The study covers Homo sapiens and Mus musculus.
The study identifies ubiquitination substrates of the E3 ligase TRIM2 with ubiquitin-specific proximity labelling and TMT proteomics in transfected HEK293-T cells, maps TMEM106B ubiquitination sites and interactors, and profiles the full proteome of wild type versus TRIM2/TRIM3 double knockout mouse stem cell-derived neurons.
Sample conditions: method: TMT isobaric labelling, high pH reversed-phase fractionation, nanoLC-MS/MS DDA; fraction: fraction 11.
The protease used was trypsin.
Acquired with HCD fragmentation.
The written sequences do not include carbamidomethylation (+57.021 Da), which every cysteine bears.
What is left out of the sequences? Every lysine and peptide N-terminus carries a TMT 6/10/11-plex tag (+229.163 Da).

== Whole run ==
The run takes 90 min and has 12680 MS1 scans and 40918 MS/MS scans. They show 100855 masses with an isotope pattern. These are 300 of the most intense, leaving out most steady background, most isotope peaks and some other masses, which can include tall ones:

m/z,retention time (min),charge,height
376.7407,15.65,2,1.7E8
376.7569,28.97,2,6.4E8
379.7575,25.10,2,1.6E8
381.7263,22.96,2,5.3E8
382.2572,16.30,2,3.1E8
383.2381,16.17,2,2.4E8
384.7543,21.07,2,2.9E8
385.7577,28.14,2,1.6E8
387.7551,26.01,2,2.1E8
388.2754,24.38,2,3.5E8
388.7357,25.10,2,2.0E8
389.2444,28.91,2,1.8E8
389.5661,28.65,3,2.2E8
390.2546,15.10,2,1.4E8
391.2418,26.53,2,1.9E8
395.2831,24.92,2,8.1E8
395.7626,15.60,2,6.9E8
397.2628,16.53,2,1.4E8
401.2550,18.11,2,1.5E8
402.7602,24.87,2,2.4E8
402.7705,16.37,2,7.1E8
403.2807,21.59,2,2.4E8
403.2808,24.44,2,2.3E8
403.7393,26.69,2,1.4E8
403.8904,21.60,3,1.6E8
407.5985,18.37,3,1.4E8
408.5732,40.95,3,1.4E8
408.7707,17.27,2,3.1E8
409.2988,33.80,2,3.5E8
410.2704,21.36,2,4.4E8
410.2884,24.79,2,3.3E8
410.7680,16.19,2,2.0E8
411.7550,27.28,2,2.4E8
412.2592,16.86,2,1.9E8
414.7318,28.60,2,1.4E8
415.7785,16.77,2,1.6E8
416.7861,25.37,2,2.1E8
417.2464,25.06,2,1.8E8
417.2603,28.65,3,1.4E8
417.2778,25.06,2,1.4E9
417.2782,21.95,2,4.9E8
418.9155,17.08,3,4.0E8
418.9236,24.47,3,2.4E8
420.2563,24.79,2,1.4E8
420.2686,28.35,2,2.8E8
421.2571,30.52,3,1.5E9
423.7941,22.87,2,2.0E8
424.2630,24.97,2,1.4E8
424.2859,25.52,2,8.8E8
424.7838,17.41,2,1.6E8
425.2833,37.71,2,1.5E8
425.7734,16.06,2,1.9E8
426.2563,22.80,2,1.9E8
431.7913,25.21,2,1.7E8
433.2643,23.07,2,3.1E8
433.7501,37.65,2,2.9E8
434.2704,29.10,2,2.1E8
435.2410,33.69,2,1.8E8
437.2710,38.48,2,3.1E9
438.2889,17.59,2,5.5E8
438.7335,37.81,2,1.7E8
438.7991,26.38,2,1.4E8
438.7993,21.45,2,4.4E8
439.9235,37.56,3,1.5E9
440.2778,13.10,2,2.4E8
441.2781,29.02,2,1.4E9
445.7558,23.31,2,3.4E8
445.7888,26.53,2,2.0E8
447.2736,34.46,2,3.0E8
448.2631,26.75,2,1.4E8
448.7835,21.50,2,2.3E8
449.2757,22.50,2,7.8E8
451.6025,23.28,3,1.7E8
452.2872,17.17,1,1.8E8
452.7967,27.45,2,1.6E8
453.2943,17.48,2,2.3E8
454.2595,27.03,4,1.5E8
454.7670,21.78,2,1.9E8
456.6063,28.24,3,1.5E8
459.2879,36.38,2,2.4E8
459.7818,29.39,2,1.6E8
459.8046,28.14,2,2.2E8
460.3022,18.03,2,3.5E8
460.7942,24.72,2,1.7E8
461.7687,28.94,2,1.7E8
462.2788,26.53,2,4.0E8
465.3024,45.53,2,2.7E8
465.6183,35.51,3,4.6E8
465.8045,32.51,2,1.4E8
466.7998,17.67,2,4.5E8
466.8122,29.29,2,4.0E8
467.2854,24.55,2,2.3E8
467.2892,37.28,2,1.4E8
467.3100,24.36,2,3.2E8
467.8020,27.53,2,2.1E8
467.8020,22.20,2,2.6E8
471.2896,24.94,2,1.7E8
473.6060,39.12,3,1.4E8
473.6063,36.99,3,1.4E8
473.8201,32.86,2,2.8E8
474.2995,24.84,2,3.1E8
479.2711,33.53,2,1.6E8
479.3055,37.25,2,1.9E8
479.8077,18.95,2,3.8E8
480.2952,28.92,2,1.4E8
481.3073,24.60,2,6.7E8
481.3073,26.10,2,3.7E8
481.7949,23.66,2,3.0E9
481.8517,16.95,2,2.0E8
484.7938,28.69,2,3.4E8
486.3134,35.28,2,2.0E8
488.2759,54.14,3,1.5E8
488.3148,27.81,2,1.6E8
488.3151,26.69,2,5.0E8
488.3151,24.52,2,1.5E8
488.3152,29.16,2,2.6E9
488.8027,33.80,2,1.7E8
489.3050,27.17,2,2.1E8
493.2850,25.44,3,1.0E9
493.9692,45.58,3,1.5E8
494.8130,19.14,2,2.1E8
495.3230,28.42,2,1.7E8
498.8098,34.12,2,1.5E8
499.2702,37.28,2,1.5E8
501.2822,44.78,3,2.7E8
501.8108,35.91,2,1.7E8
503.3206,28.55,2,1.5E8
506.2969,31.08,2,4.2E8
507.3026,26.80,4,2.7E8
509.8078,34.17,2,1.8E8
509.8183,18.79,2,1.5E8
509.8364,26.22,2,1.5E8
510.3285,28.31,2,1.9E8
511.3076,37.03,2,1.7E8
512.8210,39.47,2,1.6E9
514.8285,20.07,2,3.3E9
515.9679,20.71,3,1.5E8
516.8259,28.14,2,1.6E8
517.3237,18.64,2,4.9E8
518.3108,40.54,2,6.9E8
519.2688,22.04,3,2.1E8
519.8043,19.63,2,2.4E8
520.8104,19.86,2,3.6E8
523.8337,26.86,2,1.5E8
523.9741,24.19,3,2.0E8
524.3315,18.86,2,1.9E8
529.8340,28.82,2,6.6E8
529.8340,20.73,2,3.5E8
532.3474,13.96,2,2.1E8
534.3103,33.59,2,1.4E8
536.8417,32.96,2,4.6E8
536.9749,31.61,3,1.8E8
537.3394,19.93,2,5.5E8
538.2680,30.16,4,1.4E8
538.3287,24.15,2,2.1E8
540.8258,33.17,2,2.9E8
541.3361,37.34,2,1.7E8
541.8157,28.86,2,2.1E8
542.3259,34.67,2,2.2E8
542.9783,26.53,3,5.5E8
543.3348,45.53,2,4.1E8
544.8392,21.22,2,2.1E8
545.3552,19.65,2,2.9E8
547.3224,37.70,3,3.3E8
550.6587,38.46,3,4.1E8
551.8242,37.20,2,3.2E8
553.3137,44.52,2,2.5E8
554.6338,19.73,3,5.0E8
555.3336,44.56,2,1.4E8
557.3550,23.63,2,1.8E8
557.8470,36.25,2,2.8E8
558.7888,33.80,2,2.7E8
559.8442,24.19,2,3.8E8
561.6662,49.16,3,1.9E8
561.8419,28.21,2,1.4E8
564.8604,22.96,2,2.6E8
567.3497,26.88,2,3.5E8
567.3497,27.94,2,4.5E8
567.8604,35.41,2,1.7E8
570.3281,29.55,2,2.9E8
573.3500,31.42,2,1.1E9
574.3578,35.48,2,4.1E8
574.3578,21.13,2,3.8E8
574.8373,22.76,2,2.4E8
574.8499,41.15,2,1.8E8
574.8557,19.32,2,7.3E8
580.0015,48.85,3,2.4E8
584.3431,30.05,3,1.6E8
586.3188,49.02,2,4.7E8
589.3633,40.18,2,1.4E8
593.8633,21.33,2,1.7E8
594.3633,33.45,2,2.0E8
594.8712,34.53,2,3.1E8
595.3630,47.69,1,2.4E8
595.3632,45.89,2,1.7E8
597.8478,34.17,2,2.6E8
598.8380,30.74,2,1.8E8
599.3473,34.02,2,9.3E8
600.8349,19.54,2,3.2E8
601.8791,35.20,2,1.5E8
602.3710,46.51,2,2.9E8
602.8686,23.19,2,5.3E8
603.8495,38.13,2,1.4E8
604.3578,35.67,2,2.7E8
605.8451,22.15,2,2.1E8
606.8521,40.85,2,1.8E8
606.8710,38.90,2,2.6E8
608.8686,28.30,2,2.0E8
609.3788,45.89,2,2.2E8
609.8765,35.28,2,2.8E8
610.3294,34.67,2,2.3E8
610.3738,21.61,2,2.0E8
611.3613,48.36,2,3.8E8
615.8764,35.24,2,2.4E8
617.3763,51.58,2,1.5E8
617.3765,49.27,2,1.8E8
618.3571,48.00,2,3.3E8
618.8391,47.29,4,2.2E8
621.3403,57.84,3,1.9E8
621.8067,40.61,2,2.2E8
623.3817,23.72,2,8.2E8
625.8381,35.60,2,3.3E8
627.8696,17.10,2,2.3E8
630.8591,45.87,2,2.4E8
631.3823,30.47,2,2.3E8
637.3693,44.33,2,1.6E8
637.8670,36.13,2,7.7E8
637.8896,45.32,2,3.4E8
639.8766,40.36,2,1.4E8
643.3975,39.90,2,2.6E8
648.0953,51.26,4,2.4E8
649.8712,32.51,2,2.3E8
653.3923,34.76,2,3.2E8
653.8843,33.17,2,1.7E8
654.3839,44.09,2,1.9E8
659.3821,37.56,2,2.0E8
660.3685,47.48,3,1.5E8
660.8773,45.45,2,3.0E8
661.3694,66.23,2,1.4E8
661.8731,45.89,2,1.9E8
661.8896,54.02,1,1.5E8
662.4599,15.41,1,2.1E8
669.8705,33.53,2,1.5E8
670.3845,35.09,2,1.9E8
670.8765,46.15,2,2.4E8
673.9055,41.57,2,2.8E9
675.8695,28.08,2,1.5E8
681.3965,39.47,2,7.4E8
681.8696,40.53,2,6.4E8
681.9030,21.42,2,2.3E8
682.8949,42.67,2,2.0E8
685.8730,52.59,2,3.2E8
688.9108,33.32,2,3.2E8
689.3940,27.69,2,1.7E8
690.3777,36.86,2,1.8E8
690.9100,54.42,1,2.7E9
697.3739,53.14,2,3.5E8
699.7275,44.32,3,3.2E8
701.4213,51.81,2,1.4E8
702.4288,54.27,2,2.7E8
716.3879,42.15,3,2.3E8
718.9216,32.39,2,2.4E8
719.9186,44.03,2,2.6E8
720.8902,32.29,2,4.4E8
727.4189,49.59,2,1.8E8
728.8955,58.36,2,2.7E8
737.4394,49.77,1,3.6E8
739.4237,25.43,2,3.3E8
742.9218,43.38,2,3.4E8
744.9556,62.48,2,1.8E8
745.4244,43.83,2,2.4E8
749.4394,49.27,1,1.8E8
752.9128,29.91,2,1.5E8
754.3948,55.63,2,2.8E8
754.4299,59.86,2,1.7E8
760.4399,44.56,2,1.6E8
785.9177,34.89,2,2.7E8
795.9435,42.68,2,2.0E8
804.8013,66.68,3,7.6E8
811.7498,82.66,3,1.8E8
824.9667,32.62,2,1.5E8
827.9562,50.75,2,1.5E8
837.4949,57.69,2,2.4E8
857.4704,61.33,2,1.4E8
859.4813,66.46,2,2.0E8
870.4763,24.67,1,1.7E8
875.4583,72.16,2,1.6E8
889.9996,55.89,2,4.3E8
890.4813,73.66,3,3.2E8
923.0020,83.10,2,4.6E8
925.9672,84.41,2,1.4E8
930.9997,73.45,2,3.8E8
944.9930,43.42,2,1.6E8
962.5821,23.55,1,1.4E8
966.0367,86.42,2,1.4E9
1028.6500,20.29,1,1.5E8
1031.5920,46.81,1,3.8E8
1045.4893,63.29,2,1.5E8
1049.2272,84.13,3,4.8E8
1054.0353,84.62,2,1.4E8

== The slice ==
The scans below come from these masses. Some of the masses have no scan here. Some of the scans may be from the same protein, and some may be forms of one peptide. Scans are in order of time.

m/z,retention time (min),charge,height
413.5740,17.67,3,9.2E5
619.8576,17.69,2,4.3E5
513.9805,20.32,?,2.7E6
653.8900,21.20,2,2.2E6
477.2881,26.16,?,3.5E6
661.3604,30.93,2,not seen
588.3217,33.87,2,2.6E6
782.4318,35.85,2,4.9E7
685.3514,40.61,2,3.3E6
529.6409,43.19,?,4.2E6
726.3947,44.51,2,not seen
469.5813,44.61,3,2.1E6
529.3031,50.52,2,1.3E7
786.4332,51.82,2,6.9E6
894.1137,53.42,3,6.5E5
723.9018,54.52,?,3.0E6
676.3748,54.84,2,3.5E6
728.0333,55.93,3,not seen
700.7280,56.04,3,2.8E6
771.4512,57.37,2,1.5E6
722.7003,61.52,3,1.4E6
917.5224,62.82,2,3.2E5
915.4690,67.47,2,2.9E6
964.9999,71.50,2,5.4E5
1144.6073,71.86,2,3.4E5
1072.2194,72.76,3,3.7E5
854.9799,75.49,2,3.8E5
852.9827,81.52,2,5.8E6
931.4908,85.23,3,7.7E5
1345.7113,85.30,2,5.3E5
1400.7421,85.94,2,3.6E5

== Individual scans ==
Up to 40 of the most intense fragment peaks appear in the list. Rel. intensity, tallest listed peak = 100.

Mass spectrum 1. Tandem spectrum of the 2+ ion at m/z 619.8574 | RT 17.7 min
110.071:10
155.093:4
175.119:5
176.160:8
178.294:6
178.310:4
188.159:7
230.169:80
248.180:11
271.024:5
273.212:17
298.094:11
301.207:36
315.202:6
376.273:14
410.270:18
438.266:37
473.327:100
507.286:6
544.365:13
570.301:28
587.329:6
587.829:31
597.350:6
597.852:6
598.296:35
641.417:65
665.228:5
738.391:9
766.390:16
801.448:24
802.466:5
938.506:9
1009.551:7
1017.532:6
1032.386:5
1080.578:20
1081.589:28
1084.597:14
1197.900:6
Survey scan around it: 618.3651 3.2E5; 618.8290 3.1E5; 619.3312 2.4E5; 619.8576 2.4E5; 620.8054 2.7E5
Leading candidate: AHCPAPK (99%)
Protein: Plexin-A3 (Plxna3, P70208)
Peaks accounted for: imm(H) = 110.071 | intact tag = 230.169 | a_1 = 273.212 | int HC = 298.094 | b_1 = 301.207 | y_1 = 376.273 | a_2 = 410.270 | b_2 = 438.266 | y_2 = 473.327 | y_3 = 544.365 | a_3 = 570.301 | b_3 = 598.296 | y_4 = 641.417 | a_5 = 738.391 | b_5 = 766.390 | y_5 = 801.448 | y_6 = 938.506

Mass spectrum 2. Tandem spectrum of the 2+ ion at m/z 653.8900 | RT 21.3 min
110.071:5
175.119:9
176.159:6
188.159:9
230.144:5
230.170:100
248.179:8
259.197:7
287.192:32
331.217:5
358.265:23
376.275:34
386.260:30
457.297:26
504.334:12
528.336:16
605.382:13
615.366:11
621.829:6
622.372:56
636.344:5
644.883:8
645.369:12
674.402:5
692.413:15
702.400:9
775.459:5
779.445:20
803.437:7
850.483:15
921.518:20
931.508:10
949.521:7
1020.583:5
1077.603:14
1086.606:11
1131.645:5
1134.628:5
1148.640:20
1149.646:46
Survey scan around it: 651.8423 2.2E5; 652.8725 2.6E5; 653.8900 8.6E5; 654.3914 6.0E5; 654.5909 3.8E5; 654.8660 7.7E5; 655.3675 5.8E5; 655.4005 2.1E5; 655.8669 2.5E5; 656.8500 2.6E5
Leading candidate: GVAASSTQK (99%)
Protein: ATP-dependent RNA helicase DDX55 (Ddx55, Q6ZPL9)
Peaks accounted for: intact tag = 230.170 | a_1 = 259.197 | b_1 = 287.192 | a_2 = 358.265 | y_1 = 376.275 | b_2 = 386.260 | b_3 = 457.297 | y_2 = 504.334 | b_4 = 528.336 | y_3 = 605.382 | b_5 = 615.366 | parent-H2O++ = 644.883 | y_4-H2O = 674.402 | y_4 = 692.413 | b_6 = 702.400 | y_5 = 779.445 | y_6 = 850.483 | y_7 = 921.518 | b_8 = 931.508 | y_8 = 1020.583

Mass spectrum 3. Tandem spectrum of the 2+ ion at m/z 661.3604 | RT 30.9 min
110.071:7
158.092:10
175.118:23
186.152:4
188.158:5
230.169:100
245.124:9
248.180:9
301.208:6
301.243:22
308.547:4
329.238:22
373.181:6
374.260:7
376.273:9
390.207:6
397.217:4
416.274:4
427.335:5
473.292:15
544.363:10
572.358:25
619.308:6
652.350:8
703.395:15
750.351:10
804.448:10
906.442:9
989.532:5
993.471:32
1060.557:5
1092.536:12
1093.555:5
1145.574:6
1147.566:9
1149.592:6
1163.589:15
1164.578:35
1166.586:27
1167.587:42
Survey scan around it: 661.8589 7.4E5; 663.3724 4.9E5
Leading candidate: VSGVMTQGASR (99%)
Protein: Lactadherin (Mfge8, P21956)
Peaks accounted for: y_1-NH3 = 158.092 | y_1 = 175.118 | intact tag = 230.169 | y_2-NH3 = 245.124 | a_1 = 301.243 | b_1 = 329.238 | y_4-NH3 = 373.181 | y_4 = 390.207 | b_2 = 416.274 | b_3 = 473.292 | a_4 = 544.363 | b_4 = 572.358 | y_6 = 619.308 | parent-H2O++ = 652.350 | b_5 = 703.395 | y_7 = 750.351 | b_6 = 804.448 | y_9 = 906.442 | b_8 = 989.532 | y_10 = 993.471 | b_9 = 1060.557

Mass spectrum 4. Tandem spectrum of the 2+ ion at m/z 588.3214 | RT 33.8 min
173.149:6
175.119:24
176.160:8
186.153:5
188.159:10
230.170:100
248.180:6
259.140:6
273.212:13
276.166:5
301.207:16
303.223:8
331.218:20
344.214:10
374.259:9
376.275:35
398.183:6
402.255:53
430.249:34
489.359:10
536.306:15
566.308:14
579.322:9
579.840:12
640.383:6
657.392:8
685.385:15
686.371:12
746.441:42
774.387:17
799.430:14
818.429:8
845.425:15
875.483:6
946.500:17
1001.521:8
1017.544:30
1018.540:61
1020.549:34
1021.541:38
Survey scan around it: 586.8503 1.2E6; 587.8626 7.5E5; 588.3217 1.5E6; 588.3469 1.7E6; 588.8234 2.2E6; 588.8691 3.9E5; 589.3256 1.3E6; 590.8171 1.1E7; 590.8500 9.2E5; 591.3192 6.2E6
Leading candidate: TAPWNTTR (99%)
Protein: Transcription initiation factor TFIID subunit 1 (Taf1, Q80UV9)
Peaks accounted for: y_1 = 175.119 | intact tag = 230.170 | y_2-NH3 = 259.140 | y_2 = 276.166 | a_1 = 303.223 | b_1 = 331.218 | a_2 = 374.259 | int PWN = 398.183 | b_2 = 402.255 | a_4 = 657.392 | b_4 = 685.385 | y_6 = 774.387 | b_5 = 799.430 | y_7 = 845.425 | b_7 = 1001.521

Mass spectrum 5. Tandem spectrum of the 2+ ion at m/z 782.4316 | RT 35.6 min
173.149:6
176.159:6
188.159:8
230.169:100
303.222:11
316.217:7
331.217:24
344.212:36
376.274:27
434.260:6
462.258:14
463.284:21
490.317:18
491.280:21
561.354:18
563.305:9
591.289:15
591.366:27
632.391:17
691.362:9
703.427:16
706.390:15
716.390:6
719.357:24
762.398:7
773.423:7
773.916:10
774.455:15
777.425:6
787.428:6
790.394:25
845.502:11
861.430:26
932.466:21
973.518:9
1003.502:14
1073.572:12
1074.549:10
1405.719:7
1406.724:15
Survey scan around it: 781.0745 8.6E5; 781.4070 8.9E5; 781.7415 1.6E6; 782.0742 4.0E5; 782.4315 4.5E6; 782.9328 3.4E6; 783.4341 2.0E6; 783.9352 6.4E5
Leading candidate: TMEQAAAAANK (99%)
Protein: U2 small nuclear ribonucleoprotein B'' (Snrpb2, Q9CQI7)
Peaks accounted for: intact tag = 230.169 | a_1 = 303.222 | b_1 = 331.217 | y_1 = 376.274 | a_2 = 434.260 | b_2 = 462.258 | y_2 = 490.317 | y_3 = 561.354 | a_3 = 563.305 | y_4 = 632.391 | a_4 = 691.362 | y_5 = 703.427 | b_4 = 719.357 | a_5 = 762.398 | parent-H2O++ = 773.423 | parent-NH3++ = 773.916 | b_5 = 790.394 | y_7 = 845.502 | b_6 = 861.430 | b_7 = 932.466 | b_8 = 1003.502 | b_9 = 1074.549

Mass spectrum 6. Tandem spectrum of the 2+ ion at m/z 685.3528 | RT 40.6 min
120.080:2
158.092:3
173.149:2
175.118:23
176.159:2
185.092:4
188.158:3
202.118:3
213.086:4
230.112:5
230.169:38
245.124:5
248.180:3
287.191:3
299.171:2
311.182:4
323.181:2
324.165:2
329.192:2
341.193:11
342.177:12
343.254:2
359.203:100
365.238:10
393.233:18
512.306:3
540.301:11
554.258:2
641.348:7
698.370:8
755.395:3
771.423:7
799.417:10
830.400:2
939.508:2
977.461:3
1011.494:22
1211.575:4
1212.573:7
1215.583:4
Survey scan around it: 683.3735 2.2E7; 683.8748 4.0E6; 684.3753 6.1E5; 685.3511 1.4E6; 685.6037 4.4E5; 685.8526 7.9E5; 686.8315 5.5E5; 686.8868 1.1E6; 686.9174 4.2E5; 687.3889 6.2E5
Leading candidate: YFTGTPDPSR (99%)
Protein: Secernin-1 (Scrn1, Q9CZC8)
Peaks accounted for: imm(F) = 120.080 | y_1-NH3 = 158.092 | y_1 = 175.118 | int PS = 185.092 | int PD = 213.086 | intact tag = 230.169 | y_2-NH3 = 245.124 | y_3-H2O = 341.193 | y_3-NH3 = 342.177 | y_3 = 359.203 | a_1 = 365.238 | b_1 = 393.233 | a_2 = 512.306 | b_2 = 540.301 | y_5-NH3 = 554.258 | b_3 = 641.348 | b_4 = 698.370 | a_5 = 771.423 | b_5 = 799.417 | y_8 = 830.400 | y_9 = 977.461 | b_7 = 1011.494

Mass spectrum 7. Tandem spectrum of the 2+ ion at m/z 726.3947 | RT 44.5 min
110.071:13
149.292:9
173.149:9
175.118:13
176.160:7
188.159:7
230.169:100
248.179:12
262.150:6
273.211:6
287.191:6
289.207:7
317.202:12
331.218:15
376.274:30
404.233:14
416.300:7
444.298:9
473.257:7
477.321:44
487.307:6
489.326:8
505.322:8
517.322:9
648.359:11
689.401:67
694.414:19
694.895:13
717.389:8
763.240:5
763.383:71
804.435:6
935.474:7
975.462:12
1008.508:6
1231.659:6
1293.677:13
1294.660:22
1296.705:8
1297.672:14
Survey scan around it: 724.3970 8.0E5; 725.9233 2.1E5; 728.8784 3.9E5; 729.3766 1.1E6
Leading candidate: SSLMDPDTK (99%)
Protein: Actin-related protein 2/3 complex subunit 3 (Arpc3, Q9JM76)
Peaks accounted for: intact tag = 230.169 | a_1 = 289.207 | b_1 = 317.202 | y_1 = 376.274 | b_2 = 404.233 | y_2 = 477.321 | a_3 = 489.326 | b_3 = 517.322 | b_4 = 648.359 | y_4 = 689.401 | parent-H2O++ = 717.389 | b_5 = 763.383 | y_5 = 804.435 | y_6 = 935.474 | b_7 = 975.462

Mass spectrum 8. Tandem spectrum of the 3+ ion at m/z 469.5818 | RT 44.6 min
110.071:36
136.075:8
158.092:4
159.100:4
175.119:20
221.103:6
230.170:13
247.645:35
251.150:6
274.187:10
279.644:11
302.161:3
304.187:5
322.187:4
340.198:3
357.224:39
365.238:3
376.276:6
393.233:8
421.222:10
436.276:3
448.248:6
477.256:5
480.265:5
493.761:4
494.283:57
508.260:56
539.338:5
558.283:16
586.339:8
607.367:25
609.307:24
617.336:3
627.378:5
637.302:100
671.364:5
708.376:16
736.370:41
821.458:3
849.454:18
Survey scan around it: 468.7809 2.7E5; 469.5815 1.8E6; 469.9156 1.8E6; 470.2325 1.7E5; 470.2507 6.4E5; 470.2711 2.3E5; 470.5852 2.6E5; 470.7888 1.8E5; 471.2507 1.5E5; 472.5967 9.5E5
Leading candidate: YDEVLHM[Oxidation]VR (99%)
Protein: Coatomer subunit alpha (Copa, Q8CIE6)
Peaks accounted for: imm(H) = 110.071 | imm(Y) = 136.075 | y_1-NH3 = 158.092 | y_1 = 175.119 | intact tag = 230.170 | y_4-CH4SO++ = 247.645 | int LH = 251.150 | y_2 = 274.187 | y_4++ = 279.644 | y_3-CH4SO = 357.224 | a_1 = 365.238 | b_1 = 393.233 | y_3 = 421.222 | parent-CH4SO+++ = 448.248 | a_2 = 480.265 | b_6++ = 493.761 | y_4-CH4SO = 494.283 | b_2 = 508.260 | y_4 = 558.283 | y_5-CH4SO = 607.367 | a_3 = 609.307 | b_3 = 637.302 | y_5 = 671.364 | a_4 = 708.376 | b_4 = 736.370 | a_5 = 821.458 | b_5 = 849.454

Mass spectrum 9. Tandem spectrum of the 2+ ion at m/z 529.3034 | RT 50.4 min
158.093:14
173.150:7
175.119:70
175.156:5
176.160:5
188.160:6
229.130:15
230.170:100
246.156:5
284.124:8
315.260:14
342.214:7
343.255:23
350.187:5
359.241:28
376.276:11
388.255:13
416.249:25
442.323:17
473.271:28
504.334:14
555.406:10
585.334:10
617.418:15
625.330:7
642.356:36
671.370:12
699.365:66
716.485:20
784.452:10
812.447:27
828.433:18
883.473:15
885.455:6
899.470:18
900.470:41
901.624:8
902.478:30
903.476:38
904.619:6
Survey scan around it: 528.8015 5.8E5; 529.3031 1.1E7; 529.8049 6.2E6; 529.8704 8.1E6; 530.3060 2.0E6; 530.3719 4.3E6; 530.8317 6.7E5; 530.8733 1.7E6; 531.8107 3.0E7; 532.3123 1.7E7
Leading candidate: WGPELAR (99%)
Protein: Lactadherin (Mfge8, P21956)
Peaks accounted for: y_1-NH3 = 158.093 | y_1 = 175.119 | y_2-NH3 = 229.130 | intact tag = 230.170 | y_2 = 246.156 | int GPE = 284.124 | y_3-NH3 = 342.214 | y_3 = 359.241 | a_1 = 388.255 | b_1 = 416.249 | b_2 = 473.271 | y_5 = 585.334 | y_6-NH3 = 625.330 | y_6 = 642.356 | a_4 = 671.370 | b_4 = 699.365 | a_5 = 784.452 | b_5 = 812.447

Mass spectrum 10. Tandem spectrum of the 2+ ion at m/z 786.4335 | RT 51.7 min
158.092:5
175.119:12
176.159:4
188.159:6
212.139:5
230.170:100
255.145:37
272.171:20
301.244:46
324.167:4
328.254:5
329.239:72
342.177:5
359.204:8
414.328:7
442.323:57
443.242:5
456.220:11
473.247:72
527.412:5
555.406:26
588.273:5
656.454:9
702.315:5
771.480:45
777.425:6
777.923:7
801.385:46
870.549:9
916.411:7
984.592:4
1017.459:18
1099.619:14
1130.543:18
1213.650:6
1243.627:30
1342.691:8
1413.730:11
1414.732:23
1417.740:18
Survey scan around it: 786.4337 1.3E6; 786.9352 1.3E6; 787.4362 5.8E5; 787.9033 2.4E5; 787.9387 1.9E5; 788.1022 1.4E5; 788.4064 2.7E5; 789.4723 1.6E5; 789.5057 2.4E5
Leading candidate: VLITDVNDNSPR (99%)
Protein: Protocadherin 7 (Pcdh7, A0A0A6YY83)
Peaks accounted for: y_1-NH3 = 158.092 | y_1 = 175.119 | intact tag = 230.170 | y_2-NH3 = 255.145 | y_2 = 272.171 | a_1 = 301.244 | b_1 = 329.239 | y_3-NH3 = 342.177 | y_3 = 359.204 | a_2 = 414.328 | b_2 = 442.323 | y_4-NH3 = 456.220 | y_4 = 473.247 | a_3 = 527.412 | b_3 = 555.406 | y_5 = 588.273 | b_4 = 656.454 | y_6 = 702.315 | b_5 = 771.480 | parent-H2O++ = 777.425 | parent-NH3++ = 777.923 | y_7 = 801.385 | b_6 = 870.549 | y_8 = 916.411 | b_7 = 984.592 | y_9 = 1017.459 | b_8 = 1099.619 | y_10 = 1130.543 | y_11 = 1243.627

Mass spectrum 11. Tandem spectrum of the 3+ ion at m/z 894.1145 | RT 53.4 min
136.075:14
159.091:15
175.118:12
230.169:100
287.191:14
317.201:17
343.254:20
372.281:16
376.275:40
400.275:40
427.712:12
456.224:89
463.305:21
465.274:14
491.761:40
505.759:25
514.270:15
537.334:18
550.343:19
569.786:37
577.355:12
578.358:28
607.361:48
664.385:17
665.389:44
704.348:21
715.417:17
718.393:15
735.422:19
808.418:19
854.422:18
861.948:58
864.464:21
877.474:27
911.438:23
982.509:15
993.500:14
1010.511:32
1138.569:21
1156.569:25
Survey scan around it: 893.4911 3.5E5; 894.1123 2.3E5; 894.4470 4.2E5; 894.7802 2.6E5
Leading candidate: VAHSDDGVQWTVYEEQGSSK (99%)
Protein: Lactadherin (Mfge8, P21956)
Peaks accounted for: imm(Y) = 136.075 | imm(W) = 159.091 | intact tag = 230.169 | a_2 = 372.281 | y_1 = 376.275 | b_2 = 400.275 | b_6++ = 427.712 | b_7++ = 456.224 | y_2 = 463.305 | b_8++ = 505.759 | b_3 = 537.334 | y_3 = 550.343 | b_9++ = 569.786 | y_4 = 607.361 | b_11-H2O++ = 704.348 | y_5-NH3 = 718.393 | y_5 = 735.422 | b_6 = 854.422 | y_6 = 864.464 | b_7 = 911.438 | a_8 = 982.509 | y_7 = 993.500 | b_8 = 1010.511 | b_9 = 1138.569 | y_8 = 1156.569

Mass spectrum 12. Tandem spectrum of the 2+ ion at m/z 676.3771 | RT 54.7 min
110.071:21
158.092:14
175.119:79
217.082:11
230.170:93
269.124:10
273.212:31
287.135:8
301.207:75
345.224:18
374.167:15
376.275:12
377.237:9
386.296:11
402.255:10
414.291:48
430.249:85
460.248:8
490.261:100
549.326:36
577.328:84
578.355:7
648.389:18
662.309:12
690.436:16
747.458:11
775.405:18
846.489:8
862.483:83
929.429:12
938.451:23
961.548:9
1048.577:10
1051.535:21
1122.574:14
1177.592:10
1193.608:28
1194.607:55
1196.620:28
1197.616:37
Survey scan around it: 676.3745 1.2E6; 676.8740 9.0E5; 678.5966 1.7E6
Leading candidate: ALYLGDVSER (99%)
Protein: Coatomer subunit alpha (Copa, Q8CIE6)
Peaks accounted for: y_1-NH3 = 158.092 | y_1 = 175.119 | int SE = 217.082 | intact tag = 230.170 | a_1 = 273.212 | y_2-NH3 = 287.135 | b_1 = 301.207 | y_3-NH3 = 374.167 | a_2 = 386.296 | b_2 = 414.291 | y_4 = 490.261 | y_6 = 662.309 | b_4 = 690.436 | b_5 = 747.458 | b_6 = 862.483 | y_8 = 938.451 | b_7 = 961.548 | b_8 = 1048.577 | y_9 = 1051.535

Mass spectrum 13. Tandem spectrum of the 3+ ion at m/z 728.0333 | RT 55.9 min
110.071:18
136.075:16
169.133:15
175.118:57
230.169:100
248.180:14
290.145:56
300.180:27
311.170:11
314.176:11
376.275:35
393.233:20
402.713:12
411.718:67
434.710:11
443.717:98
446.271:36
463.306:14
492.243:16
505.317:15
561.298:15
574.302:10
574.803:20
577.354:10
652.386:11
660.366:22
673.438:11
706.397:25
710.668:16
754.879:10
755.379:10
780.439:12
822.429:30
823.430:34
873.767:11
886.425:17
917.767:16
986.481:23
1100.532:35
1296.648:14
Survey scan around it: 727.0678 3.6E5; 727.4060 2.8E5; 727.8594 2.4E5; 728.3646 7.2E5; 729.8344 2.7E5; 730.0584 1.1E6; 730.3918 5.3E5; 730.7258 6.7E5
Leading candidate: M[Oxidation]IHSGDPVNYYVDTAVR (99%)
Protein: Small ribosomal subunit protein uS3 (Rps3, P62908)
Peaks accounted for: imm(H) = 110.071 | imm(Y) = 136.075 | y_1 = 175.118 | intact tag = 230.169 | int PVN = 311.170 | b_3++ = 314.176 | b_6-H2O++ = 434.710 | b_6++ = 443.717 | y_4 = 446.271 | b_7++ = 492.243 | y_5 = 561.298 | y_6 = 660.366 | b_6-CH4SO = 822.429 | y_7 = 823.430 | b_6 = 886.425 | y_8 = 986.481 | y_9 = 1100.532 | y_11 = 1296.648

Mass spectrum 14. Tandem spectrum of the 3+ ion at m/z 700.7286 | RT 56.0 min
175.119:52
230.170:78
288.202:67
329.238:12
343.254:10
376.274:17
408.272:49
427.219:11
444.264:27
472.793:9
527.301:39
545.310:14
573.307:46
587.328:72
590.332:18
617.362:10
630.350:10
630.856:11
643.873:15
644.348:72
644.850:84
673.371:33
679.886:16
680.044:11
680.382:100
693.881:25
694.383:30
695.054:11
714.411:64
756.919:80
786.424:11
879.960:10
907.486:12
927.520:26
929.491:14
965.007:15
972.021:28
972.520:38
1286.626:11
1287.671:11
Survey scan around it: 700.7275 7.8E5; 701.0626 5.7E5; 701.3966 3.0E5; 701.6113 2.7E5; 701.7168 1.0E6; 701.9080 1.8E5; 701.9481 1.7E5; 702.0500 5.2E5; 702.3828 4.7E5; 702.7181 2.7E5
Leading candidate: IKDENDNVPSIEIR (99%)
Protein: Protocadherin 7 (Pcdh7, A0A0A6YY83)
Peaks accounted for: y_1 = 175.119 | intact tag = 230.170 | y_2 = 288.202 | b_1 = 343.254 | b_3++ = 408.272 | int PSIE = 427.219 | b_4++ = 472.793 | b_6++ = 587.328 | y_5 = 617.362 | b_7++ = 644.348 | b_7++ iso1 = 644.850 | b_8++ = 693.881 | b_8++ iso1 = 694.383 | parent-NH3+++ = 695.054 | y_6 = 714.411 | y_8 = 927.520

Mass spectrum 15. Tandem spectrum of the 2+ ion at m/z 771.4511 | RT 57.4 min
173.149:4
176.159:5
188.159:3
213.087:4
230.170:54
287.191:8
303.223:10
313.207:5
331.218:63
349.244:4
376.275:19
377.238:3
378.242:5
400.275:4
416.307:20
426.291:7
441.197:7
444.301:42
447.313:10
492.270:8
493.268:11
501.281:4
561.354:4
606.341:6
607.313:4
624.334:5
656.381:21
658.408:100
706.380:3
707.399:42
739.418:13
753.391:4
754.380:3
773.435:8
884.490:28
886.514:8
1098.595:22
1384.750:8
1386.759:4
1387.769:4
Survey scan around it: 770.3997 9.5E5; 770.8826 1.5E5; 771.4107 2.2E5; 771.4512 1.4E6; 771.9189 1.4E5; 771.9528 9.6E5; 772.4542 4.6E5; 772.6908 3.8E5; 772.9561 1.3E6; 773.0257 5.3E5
Leading candidate: TIPDIDPNAK (99%)
Protein: Coatomer subunit alpha (Copa, Q8CIE6)
Peaks accounted for: int PD = 213.087 | intact tag = 230.170 | a_1 = 303.223 | b_1 = 331.218 | y_1 = 376.275 | a_2 = 416.307 | b_2-H2O = 426.291 | int PDID = 441.197 | b_2 = 444.301 | y_2 = 447.313 | y_7-H2O++ = 492.270 | y_7++ = 501.281 | y_3 = 561.354 | y_9++ = 606.341 | b_4 = 656.381 | y_4 = 658.408 | y_5 = 773.435 | b_6 = 884.490 | y_6 = 886.514 | y_8 = 1098.595

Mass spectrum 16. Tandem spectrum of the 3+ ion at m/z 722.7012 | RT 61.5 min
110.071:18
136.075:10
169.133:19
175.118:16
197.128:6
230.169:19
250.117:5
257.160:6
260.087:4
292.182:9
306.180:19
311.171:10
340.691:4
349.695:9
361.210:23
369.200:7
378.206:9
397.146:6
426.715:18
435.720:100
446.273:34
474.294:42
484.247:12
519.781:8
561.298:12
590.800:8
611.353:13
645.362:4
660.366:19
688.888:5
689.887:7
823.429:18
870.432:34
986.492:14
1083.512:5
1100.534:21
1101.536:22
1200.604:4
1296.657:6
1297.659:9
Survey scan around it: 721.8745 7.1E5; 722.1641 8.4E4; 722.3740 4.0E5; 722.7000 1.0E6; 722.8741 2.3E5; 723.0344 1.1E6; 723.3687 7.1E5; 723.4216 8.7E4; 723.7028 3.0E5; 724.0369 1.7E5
Compared with scan 13, this peptide measures about 16.00 Da lighter. Shared peaks include scan 13's y_1, y_4, y_5, y_6, y_7, y_8, y_9 and y_11. Moved by the same mass, divided by the ion's charge: that scan's b_3++ to 306.180, b_6 to 870.432, b_6++ to 435.720, b_7++ to 484.247.
Leading candidate: MIHSGDPVNYYVDTAVR (99%)
Protein: Small ribosomal subunit protein uS3 (Rps3, P62908)
Peaks accounted for: imm(H) = 110.071 | imm(Y) = 136.075 | int PV-CO = 169.133 | y_1 = 175.118 | int PV = 197.128 | intact tag = 230.169 | y_2-NH3 = 257.160 | int SGD = 260.087 | b_3++ = 306.180 | int PVN = 311.171 | b_4-H2O++ = 340.691 | b_4++ = 349.695 | b_1 = 361.210 | b_5-H2O++ = 369.200 | b_5++ = 378.206 | int HSGD = 397.146 | b_6-H2O++ = 426.715 | b_6++ = 435.720 | y_4 = 446.273 | b_2 = 474.294 | b_7++ = 484.247 | y_5 = 561.298 | b_9++ = 590.800 | b_3 = 611.353 | y_6 = 660.366 | y_7 = 823.429 | b_6 = 870.432 | y_8 = 986.492 | y_9-NH3 = 1083.512 | y_9 = 1100.534 | y_9 iso1 = 1101.536 | y_11 = 1296.657 | y_11 iso1 = 1297.659

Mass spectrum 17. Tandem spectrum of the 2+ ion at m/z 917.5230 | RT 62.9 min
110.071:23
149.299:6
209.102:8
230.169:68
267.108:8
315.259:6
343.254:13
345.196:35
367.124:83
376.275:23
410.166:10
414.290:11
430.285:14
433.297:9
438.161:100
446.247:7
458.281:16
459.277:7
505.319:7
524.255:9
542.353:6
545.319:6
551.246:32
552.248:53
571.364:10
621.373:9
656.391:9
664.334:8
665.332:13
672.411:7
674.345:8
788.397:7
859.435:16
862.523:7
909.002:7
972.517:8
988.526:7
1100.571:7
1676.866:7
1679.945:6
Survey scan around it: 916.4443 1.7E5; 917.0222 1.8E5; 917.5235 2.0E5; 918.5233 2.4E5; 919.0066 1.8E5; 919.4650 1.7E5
Leading candidate: DTVENAIQITSGK (99%)
Protein: Prolyl endopeptidase FAP (Fap, P97321)
Peaks accounted for: intact tag = 230.169 | b_1 = 345.196 | y_1 = 376.275 | y_2 = 433.297 | b_2 = 446.247 | b_3 = 545.319 | y_4 = 621.373 | b_4 = 674.345 | b_5 = 788.397 | b_6 = 859.435 | y_6 = 862.523 | parent-NH3++ = 909.002 | b_7 = 972.517 | b_8 = 1100.571

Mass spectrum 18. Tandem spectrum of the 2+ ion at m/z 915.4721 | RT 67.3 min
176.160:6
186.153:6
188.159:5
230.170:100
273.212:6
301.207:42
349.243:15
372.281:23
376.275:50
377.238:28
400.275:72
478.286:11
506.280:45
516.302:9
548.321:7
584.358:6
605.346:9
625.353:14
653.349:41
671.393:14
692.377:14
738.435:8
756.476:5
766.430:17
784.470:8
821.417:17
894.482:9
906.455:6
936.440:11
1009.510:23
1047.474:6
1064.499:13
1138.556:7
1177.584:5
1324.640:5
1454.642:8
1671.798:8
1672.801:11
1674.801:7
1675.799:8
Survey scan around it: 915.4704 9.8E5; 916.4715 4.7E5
Leading candidate: FEFIQDESGGDK (99%)
Protein: Lactadherin (Mfge8, P21956)
Peaks accounted for: intact tag = 230.170 | a_1 = 349.243 | y_1 = 376.275 | b_1 = 377.238 | a_2 = 478.286 | b_2 = 506.280 | y_3 = 548.321 | y_4 = 605.346 | a_3 = 625.353 | b_3 = 653.349 | y_5 = 692.377 | a_4 = 738.435 | b_4 = 766.430 | y_6 = 821.417 | b_5 = 894.482 | parent-H2O++ = 906.455 | y_7 = 936.440 | b_6 = 1009.510 | y_8-NH3 = 1047.474 | y_8 = 1064.499 | b_7 = 1138.556 | y_9 = 1177.584 | y_10 = 1324.640 | b_11 = 1454.642

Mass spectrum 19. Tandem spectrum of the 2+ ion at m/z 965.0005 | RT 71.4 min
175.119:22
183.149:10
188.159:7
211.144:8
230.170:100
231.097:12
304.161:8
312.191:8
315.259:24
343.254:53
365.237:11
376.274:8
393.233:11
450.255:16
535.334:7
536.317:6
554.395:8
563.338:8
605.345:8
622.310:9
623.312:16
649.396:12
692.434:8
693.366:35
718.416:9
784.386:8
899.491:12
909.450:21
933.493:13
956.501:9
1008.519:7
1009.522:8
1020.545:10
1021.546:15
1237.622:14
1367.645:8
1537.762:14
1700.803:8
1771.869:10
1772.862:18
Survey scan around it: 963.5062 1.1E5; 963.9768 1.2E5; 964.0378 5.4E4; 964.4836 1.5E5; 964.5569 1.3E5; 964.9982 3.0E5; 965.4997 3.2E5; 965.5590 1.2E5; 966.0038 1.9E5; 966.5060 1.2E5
Leading candidate: YGLSGSDVLDNVAYAR (90%)
Protein: DNA repair protein RAD51 homolog 1 (Rad51, Q08297)
Peaks accounted for: y_1 = 175.119 | intact tag = 230.170 | a_1 = 365.237 | b_1 = 393.233 | b_2 = 450.255 | b_3 = 563.338 | y_6 = 693.366 | b_7 = 909.450 | b_8 = 1008.519 | b_8 iso1 = 1009.522 | y_9 = 1020.545

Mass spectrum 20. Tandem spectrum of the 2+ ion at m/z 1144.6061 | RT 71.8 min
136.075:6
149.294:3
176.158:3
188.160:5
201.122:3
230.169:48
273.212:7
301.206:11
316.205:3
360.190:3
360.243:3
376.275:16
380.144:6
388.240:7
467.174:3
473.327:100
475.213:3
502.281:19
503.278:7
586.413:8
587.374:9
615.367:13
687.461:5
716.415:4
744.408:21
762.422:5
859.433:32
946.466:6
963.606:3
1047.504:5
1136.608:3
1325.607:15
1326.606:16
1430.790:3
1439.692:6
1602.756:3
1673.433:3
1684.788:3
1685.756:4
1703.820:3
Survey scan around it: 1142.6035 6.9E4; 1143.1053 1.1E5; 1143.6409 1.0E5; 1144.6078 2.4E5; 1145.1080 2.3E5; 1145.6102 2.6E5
Leading candidate: ASNLEN[Deamidated]STYDLYTIPK (99%)
Protein: Coatomer subunit alpha (Copa, Q8CIE6)
Peaks accounted for: imm(Y) = 136.075 | intact tag = 230.169 | a_1 = 273.212 | b_1 = 301.206 | a_2 = 360.243 | y_1 = 376.275 | int TYD = 380.144 | b_2 = 388.240 | int N[Deamidated]STY = 467.174 | y_2 = 473.327 | b_3 = 502.281 | y_3 = 586.413 | a_4 = 587.374 | b_4 = 615.367 | y_4 = 687.461 | a_5 = 716.415 | b_5 = 744.408 | b_6 = 859.433 | b_7 = 946.466 | y_6 = 963.606 | b_8 = 1047.504 | b_10 = 1325.607 | b_10 iso1 = 1326.606 | b_13-H2O = 1684.788 | b_13-NH3 = 1685.756

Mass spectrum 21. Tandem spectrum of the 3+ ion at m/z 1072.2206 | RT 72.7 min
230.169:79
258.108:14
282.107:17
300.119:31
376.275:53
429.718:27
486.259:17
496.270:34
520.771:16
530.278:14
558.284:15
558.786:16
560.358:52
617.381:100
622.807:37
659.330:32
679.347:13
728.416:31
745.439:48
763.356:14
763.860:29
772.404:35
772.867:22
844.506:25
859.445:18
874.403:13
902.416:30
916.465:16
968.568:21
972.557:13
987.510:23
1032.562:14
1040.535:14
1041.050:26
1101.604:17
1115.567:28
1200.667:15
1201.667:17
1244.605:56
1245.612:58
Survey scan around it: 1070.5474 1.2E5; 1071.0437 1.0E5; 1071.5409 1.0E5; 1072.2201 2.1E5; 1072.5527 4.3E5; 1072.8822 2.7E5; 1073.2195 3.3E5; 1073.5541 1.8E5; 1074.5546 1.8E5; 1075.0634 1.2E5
Leading candidate: EHYLSGAQEPDSMAGVIVEQVQGPSK (99%)
Protein: Plexin-A3 (Plxna3, P70208)
Peaks accounted for: intact tag = 230.169 | int QE = 258.108 | int PDS-H2O = 282.107 | int PDS = 300.119 | y_1 = 376.275 | b_2 = 496.270 | b_8++ = 558.284 | b_8++ iso1 = 558.786 | y_3 = 560.358 | y_4 = 617.381 | b_9++ = 622.807 | b_3 = 659.330 | y_5-NH3 = 728.416 | y_5 = 745.439 | b_12-H2O++ = 763.356 | b_12-NH3++ = 763.860 | b_4 = 772.404 | y_6 = 844.506 | b_5 = 859.445 | b_6 = 916.465 | y_7 = 972.557 | b_7 = 987.510 | y_8 = 1101.604 | b_8 = 1115.567 | y_9 = 1200.667 | y_9 iso1 = 1201.667 | b_9 = 1244.605 | b_9 iso1 = 1245.612

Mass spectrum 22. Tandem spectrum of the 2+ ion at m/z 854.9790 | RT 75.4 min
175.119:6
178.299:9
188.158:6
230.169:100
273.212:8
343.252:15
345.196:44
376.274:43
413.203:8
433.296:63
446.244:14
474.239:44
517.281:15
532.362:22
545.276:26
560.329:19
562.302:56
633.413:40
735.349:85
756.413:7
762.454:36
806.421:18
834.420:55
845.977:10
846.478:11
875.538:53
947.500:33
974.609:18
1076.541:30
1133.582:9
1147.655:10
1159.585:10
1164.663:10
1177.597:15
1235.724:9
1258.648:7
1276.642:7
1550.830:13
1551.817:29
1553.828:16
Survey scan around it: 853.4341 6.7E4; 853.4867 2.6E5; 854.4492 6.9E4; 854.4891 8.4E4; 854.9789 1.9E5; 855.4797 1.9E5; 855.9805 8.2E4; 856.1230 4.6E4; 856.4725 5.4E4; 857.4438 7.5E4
Leading candidate: DEAW[Trp->Kynurenin]VLETVGK (90%)
Protein: Secernin-1 (Scrn1, Q9CZC8)
Peaks accounted for: intact tag = 230.169 | b_1 = 345.196 | y_1 = 376.274 | y_2 = 433.296 | a_2 = 446.244 | b_2 = 474.239 | a_3 = 517.281 | y_3 = 532.362 | b_3 = 545.276 | y_4 = 633.413 | b_4 = 735.349 | y_5 = 762.454 | a_5 = 806.421 | b_5 = 834.420 | parent-H2O++ = 845.977 | parent-H2O++ iso1 = 846.478 | y_6 = 875.538 | b_6 = 947.500 | y_7 = 974.609 | b_7 = 1076.541 | y_8-NH3 = 1147.655 | b_8-H2O = 1159.585 | b_8 = 1177.597 | y_9 = 1235.724 | b_9-H2O = 1258.648

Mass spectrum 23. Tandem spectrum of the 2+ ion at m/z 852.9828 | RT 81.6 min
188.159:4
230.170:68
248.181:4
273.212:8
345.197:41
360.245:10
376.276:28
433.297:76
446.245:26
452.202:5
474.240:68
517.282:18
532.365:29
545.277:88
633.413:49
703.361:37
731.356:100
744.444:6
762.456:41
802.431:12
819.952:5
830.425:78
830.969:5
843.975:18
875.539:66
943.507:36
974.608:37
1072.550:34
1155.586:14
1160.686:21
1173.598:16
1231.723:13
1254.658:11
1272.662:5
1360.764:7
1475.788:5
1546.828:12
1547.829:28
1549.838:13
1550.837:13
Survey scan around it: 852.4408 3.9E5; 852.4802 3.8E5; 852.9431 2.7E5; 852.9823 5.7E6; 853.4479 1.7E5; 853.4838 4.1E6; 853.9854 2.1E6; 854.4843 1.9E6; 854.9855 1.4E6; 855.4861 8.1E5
Against scan 22, the neutral mass is about 3.99 Da lighter. The peaks in common include that scan's b_3, y_1, y_2, y_3, y_4, y_5, y_6 and y_7. Moved by the same mass: scan 22's b_4 to 731.356, b_5 to 830.425, b_6 to 943.507, b_7 to 1072.550, b_8 to 1173.598.
Leading candidate: DEAWVLETVGK (99%)
Protein: Secernin-1 (Scrn1, Q9CZC8)
Peaks accounted for: intact tag = 230.170 | b_1 = 345.197 | y_1 = 376.276 | y_2 = 433.297 | a_2 = 446.245 | b_2 = 474.240 | a_3 = 517.282 | y_3 = 532.365 | b_3 = 545.277 | y_4 = 633.413 | a_4 = 703.361 | b_4 = 731.356 | y_5-H2O = 744.444 | y_5 = 762.456 | a_5 = 802.431 | b_5 = 830.425 | parent-H2O++ = 843.975 | y_6 = 875.539 | b_6 = 943.507 | y_7 = 974.608 | b_7 = 1072.550 | b_8-H2O = 1155.586 | y_8 = 1160.686 | b_8 = 1173.598 | y_9 = 1231.723 | b_9-H2O = 1254.658 | b_9 = 1272.662 | y_10 = 1360.764

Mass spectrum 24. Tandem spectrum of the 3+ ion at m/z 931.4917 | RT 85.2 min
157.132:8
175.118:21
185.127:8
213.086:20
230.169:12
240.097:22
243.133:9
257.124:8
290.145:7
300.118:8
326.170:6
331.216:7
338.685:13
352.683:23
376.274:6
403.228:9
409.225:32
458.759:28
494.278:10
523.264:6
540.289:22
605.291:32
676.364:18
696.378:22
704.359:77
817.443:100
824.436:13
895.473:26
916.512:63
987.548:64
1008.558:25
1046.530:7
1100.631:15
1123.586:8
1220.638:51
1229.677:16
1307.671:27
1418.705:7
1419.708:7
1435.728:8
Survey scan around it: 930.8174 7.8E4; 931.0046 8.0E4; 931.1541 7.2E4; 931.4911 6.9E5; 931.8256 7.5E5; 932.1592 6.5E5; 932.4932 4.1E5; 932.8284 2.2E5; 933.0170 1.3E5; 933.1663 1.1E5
Leading candidate: TCNVLVALEQQSPDIAQGVHLDR (99%)
Protein: S-adenosylmethionine synthase isoform type-2 (Mat2a, Q3THS6)
Peaks accounted for: int AL-CO = 157.132 | y_1 = 175.118 | int AL = 185.127 | int PD = 213.086 | intact tag = 230.169 | int LE = 243.133 | int QQ = 257.124 | y_2 = 290.145 | int SPD = 300.118 | int PDI = 326.170 | b_1 = 331.216 | y_3 = 403.228 | y_4-NH3 = 523.264 | y_4 = 540.289 | b_3 = 605.291 | a_4 = 676.364 | y_6 = 696.378 | b_4 = 704.359 | b_5 = 817.443 | y_7 = 824.436 | y_8 = 895.473 | b_6 = 916.512 | b_7 = 987.548 | y_9 = 1008.558 | b_8 = 1100.631 | y_10 = 1123.586 | y_11 = 1220.638 | b_9 = 1229.677 | y_12 = 1307.671 | y_13-NH3 = 1418.705 | y_13-NH3 iso1 = 1419.708 | y_13 = 1435.728

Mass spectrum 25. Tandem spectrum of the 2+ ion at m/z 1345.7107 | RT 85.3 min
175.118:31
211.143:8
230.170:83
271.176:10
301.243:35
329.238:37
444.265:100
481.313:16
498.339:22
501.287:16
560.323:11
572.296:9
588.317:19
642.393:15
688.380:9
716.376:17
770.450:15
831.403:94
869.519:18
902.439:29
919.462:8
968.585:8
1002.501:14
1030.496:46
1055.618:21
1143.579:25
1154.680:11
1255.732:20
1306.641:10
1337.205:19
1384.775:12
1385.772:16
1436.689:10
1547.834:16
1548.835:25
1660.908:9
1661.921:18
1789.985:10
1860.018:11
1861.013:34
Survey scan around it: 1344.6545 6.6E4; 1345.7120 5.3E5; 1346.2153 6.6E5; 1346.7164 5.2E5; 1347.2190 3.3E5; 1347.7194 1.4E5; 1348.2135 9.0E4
Leading candidate: VDGSQDAQLYETVSVVQGSPILR (99%)
Protein: Plexin-A3 (Plxna3, P70208)
Peaks accounted for: y_1 = 175.118 | int PI = 211.143 | intact tag = 230.170 | y_2-NH3 = 271.176 | a_1 = 301.243 | b_1 = 329.238 | b_2 = 444.265 | y_4-NH3 = 481.313 | y_4 = 498.339 | b_3 = 501.287 | a_4 = 560.323 | b_4 = 588.317 | y_6 = 642.393 | a_5 = 688.380 | b_5 = 716.376 | y_7 = 770.450 | b_6 = 831.403 | y_8 = 869.519 | b_7 = 902.439 | y_9 = 968.585 | a_8 = 1002.501 | b_8 = 1030.496 | y_10 = 1055.618 | b_9 = 1143.579 | y_11 = 1154.680 | y_12 = 1255.732 | b_10 = 1306.641 | parent-NH3++ = 1337.205 | y_13 = 1384.775 | y_13 iso1 = 1385.772 | y_14 = 1547.834 | y_14 iso1 = 1548.835 | y_15 = 1660.908 | y_17 = 1860.018

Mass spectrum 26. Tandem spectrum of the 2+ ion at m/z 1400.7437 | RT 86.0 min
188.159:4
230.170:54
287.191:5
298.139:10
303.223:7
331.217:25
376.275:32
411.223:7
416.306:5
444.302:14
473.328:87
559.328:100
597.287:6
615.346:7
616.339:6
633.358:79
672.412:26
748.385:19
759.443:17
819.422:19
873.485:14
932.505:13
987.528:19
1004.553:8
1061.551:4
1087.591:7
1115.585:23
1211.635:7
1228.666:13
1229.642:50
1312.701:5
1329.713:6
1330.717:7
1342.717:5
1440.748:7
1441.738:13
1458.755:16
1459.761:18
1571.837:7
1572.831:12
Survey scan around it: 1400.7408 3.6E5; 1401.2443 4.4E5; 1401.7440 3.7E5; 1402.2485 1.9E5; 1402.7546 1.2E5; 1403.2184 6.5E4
Leading candidate: TLDLSNNQLTEIPAELADCPK (99%)
Protein: Leucine-rich repeat-containing protein 47 (Lrrc47, Q505F5)
Peaks accounted for: intact tag = 230.170 | int PAE = 298.139 | a_1 = 303.223 | b_1 = 331.217 | y_1 = 376.275 | int EIPA = 411.223 | a_2 = 416.306 | b_2 = 444.302 | y_2 = 473.328 | b_3 = 559.328 | int PAELAD = 597.287 | y_3-H2O = 615.346 | y_3 = 633.358 | b_4 = 672.412 | y_4 = 748.385 | b_5 = 759.443 | y_5 = 819.422 | b_6 = 873.485 | y_6 = 932.505 | b_7 = 987.528 | y_7 = 1061.551 | a_8 = 1087.591 | b_8 = 1115.585 | b_9-NH3 = 1211.635 | b_9 = 1228.666 | y_9 = 1229.642 | b_10-NH3 = 1312.701 | b_10 = 1329.713 | b_10 iso1 = 1330.717 | y_10 = 1342.717 | b_11-H2O = 1440.748 | b_11-NH3 = 1441.738 | b_11 = 1458.755 | b_11 iso1 = 1459.761 | b_12 = 1571.837 | b_12 iso1 = 1572.831

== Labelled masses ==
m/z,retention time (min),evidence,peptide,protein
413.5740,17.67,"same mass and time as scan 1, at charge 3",AHCPAPK,Plxna3
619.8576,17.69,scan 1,AHCPAPK,Plxna3
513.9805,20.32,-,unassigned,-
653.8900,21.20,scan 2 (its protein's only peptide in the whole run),GVAASSTQK,Ddx55 (rests on one peptide)
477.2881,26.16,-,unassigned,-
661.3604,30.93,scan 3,VSGVMTQGASR,Mfge8
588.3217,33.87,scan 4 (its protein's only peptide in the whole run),TAPWNTTR,Taf1 (rests on one peptide)
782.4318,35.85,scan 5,TMEQAAAAANK,Snrpb2
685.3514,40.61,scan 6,YFTGTPDPSR,Scrn1
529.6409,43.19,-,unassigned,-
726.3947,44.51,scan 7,SSLMDPDTK,Arpc3
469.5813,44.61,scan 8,YDEVLHM[Oxidation]VR,Copa
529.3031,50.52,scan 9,WGPELAR,Mfge8
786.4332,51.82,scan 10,VLITDVNDNSPR,Pcdh7
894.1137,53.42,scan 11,VAHSDDGVQWTVYEEQGSSK,Mfge8
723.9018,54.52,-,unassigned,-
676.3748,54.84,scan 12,ALYLGDVSER,Copa
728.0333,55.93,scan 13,M[Oxidation]IHSGDPVNYYVDTAVR,Rps3
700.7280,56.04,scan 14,IKDENDNVPSIEIR,Pcdh7
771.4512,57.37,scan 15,TIPDIDPNAK,Copa
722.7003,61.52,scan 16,MIHSGDPVNYYVDTAVR,Rps3
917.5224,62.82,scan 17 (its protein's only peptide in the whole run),DTVENAIQITSGK,Fap (rests on one peptide)
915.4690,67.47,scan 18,FEFIQDESGGDK,Mfge8
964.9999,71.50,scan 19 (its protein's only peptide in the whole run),YGLSGSDVLDNVAYAR,Rad51 (rests on one peptide)
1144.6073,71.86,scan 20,ASNLEN[Deamidated]STYDLYTIPK,Copa
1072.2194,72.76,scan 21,EHYLSGAQEPDSMAGVIVEQVQGPSK,Plxna3
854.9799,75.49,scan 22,DEAW[Trp->Kynurenin]VLETVGK,Scrn1
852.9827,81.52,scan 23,DEAWVLETVGK,Scrn1
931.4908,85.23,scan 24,TCNVLVALEQQSPDIAQGVHLDR,Mat2a
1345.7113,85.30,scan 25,VDGSQDAQLYETVSVVQGSPILR,Plxna3
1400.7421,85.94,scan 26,TLDLSNNQLTEIPAELADCPK,Lrrc47

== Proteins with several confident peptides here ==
- Scans 1, 21 and 25: 3 peptides of Plexin-A3 (Plxna3, P70208). These scans cover residues 140-165, 443-465 and 819-825 of its 1872 residues.
- Scans 3, 9, 11 and 18: 4 peptides of Lactadherin (Mfge8, P21956). These scans cover residues 179-185, 216-226, 247-258 and 399-418 of its 463 residues.
- Scans 6, 22 and 23: 2 peptides of Secernin-1 (Scrn1, Q9CZC8). These scans cover residues 163-173 and 293-302 of its 414 residues.
- Scans 8, 12, 15 and 20: 4 peptides of Coatomer subunit alpha (Copa, Q8CIE6). These scans cover residues 383-398, 608-616, 736-745 and 784-793 of its 1224 residues.
- Scans 10 and 14: 2 peptides of Protocadherin 7 (Pcdh7, A0A0A6YY83). These scans cover residues 296-307 and 405-418 of its 1255 residues.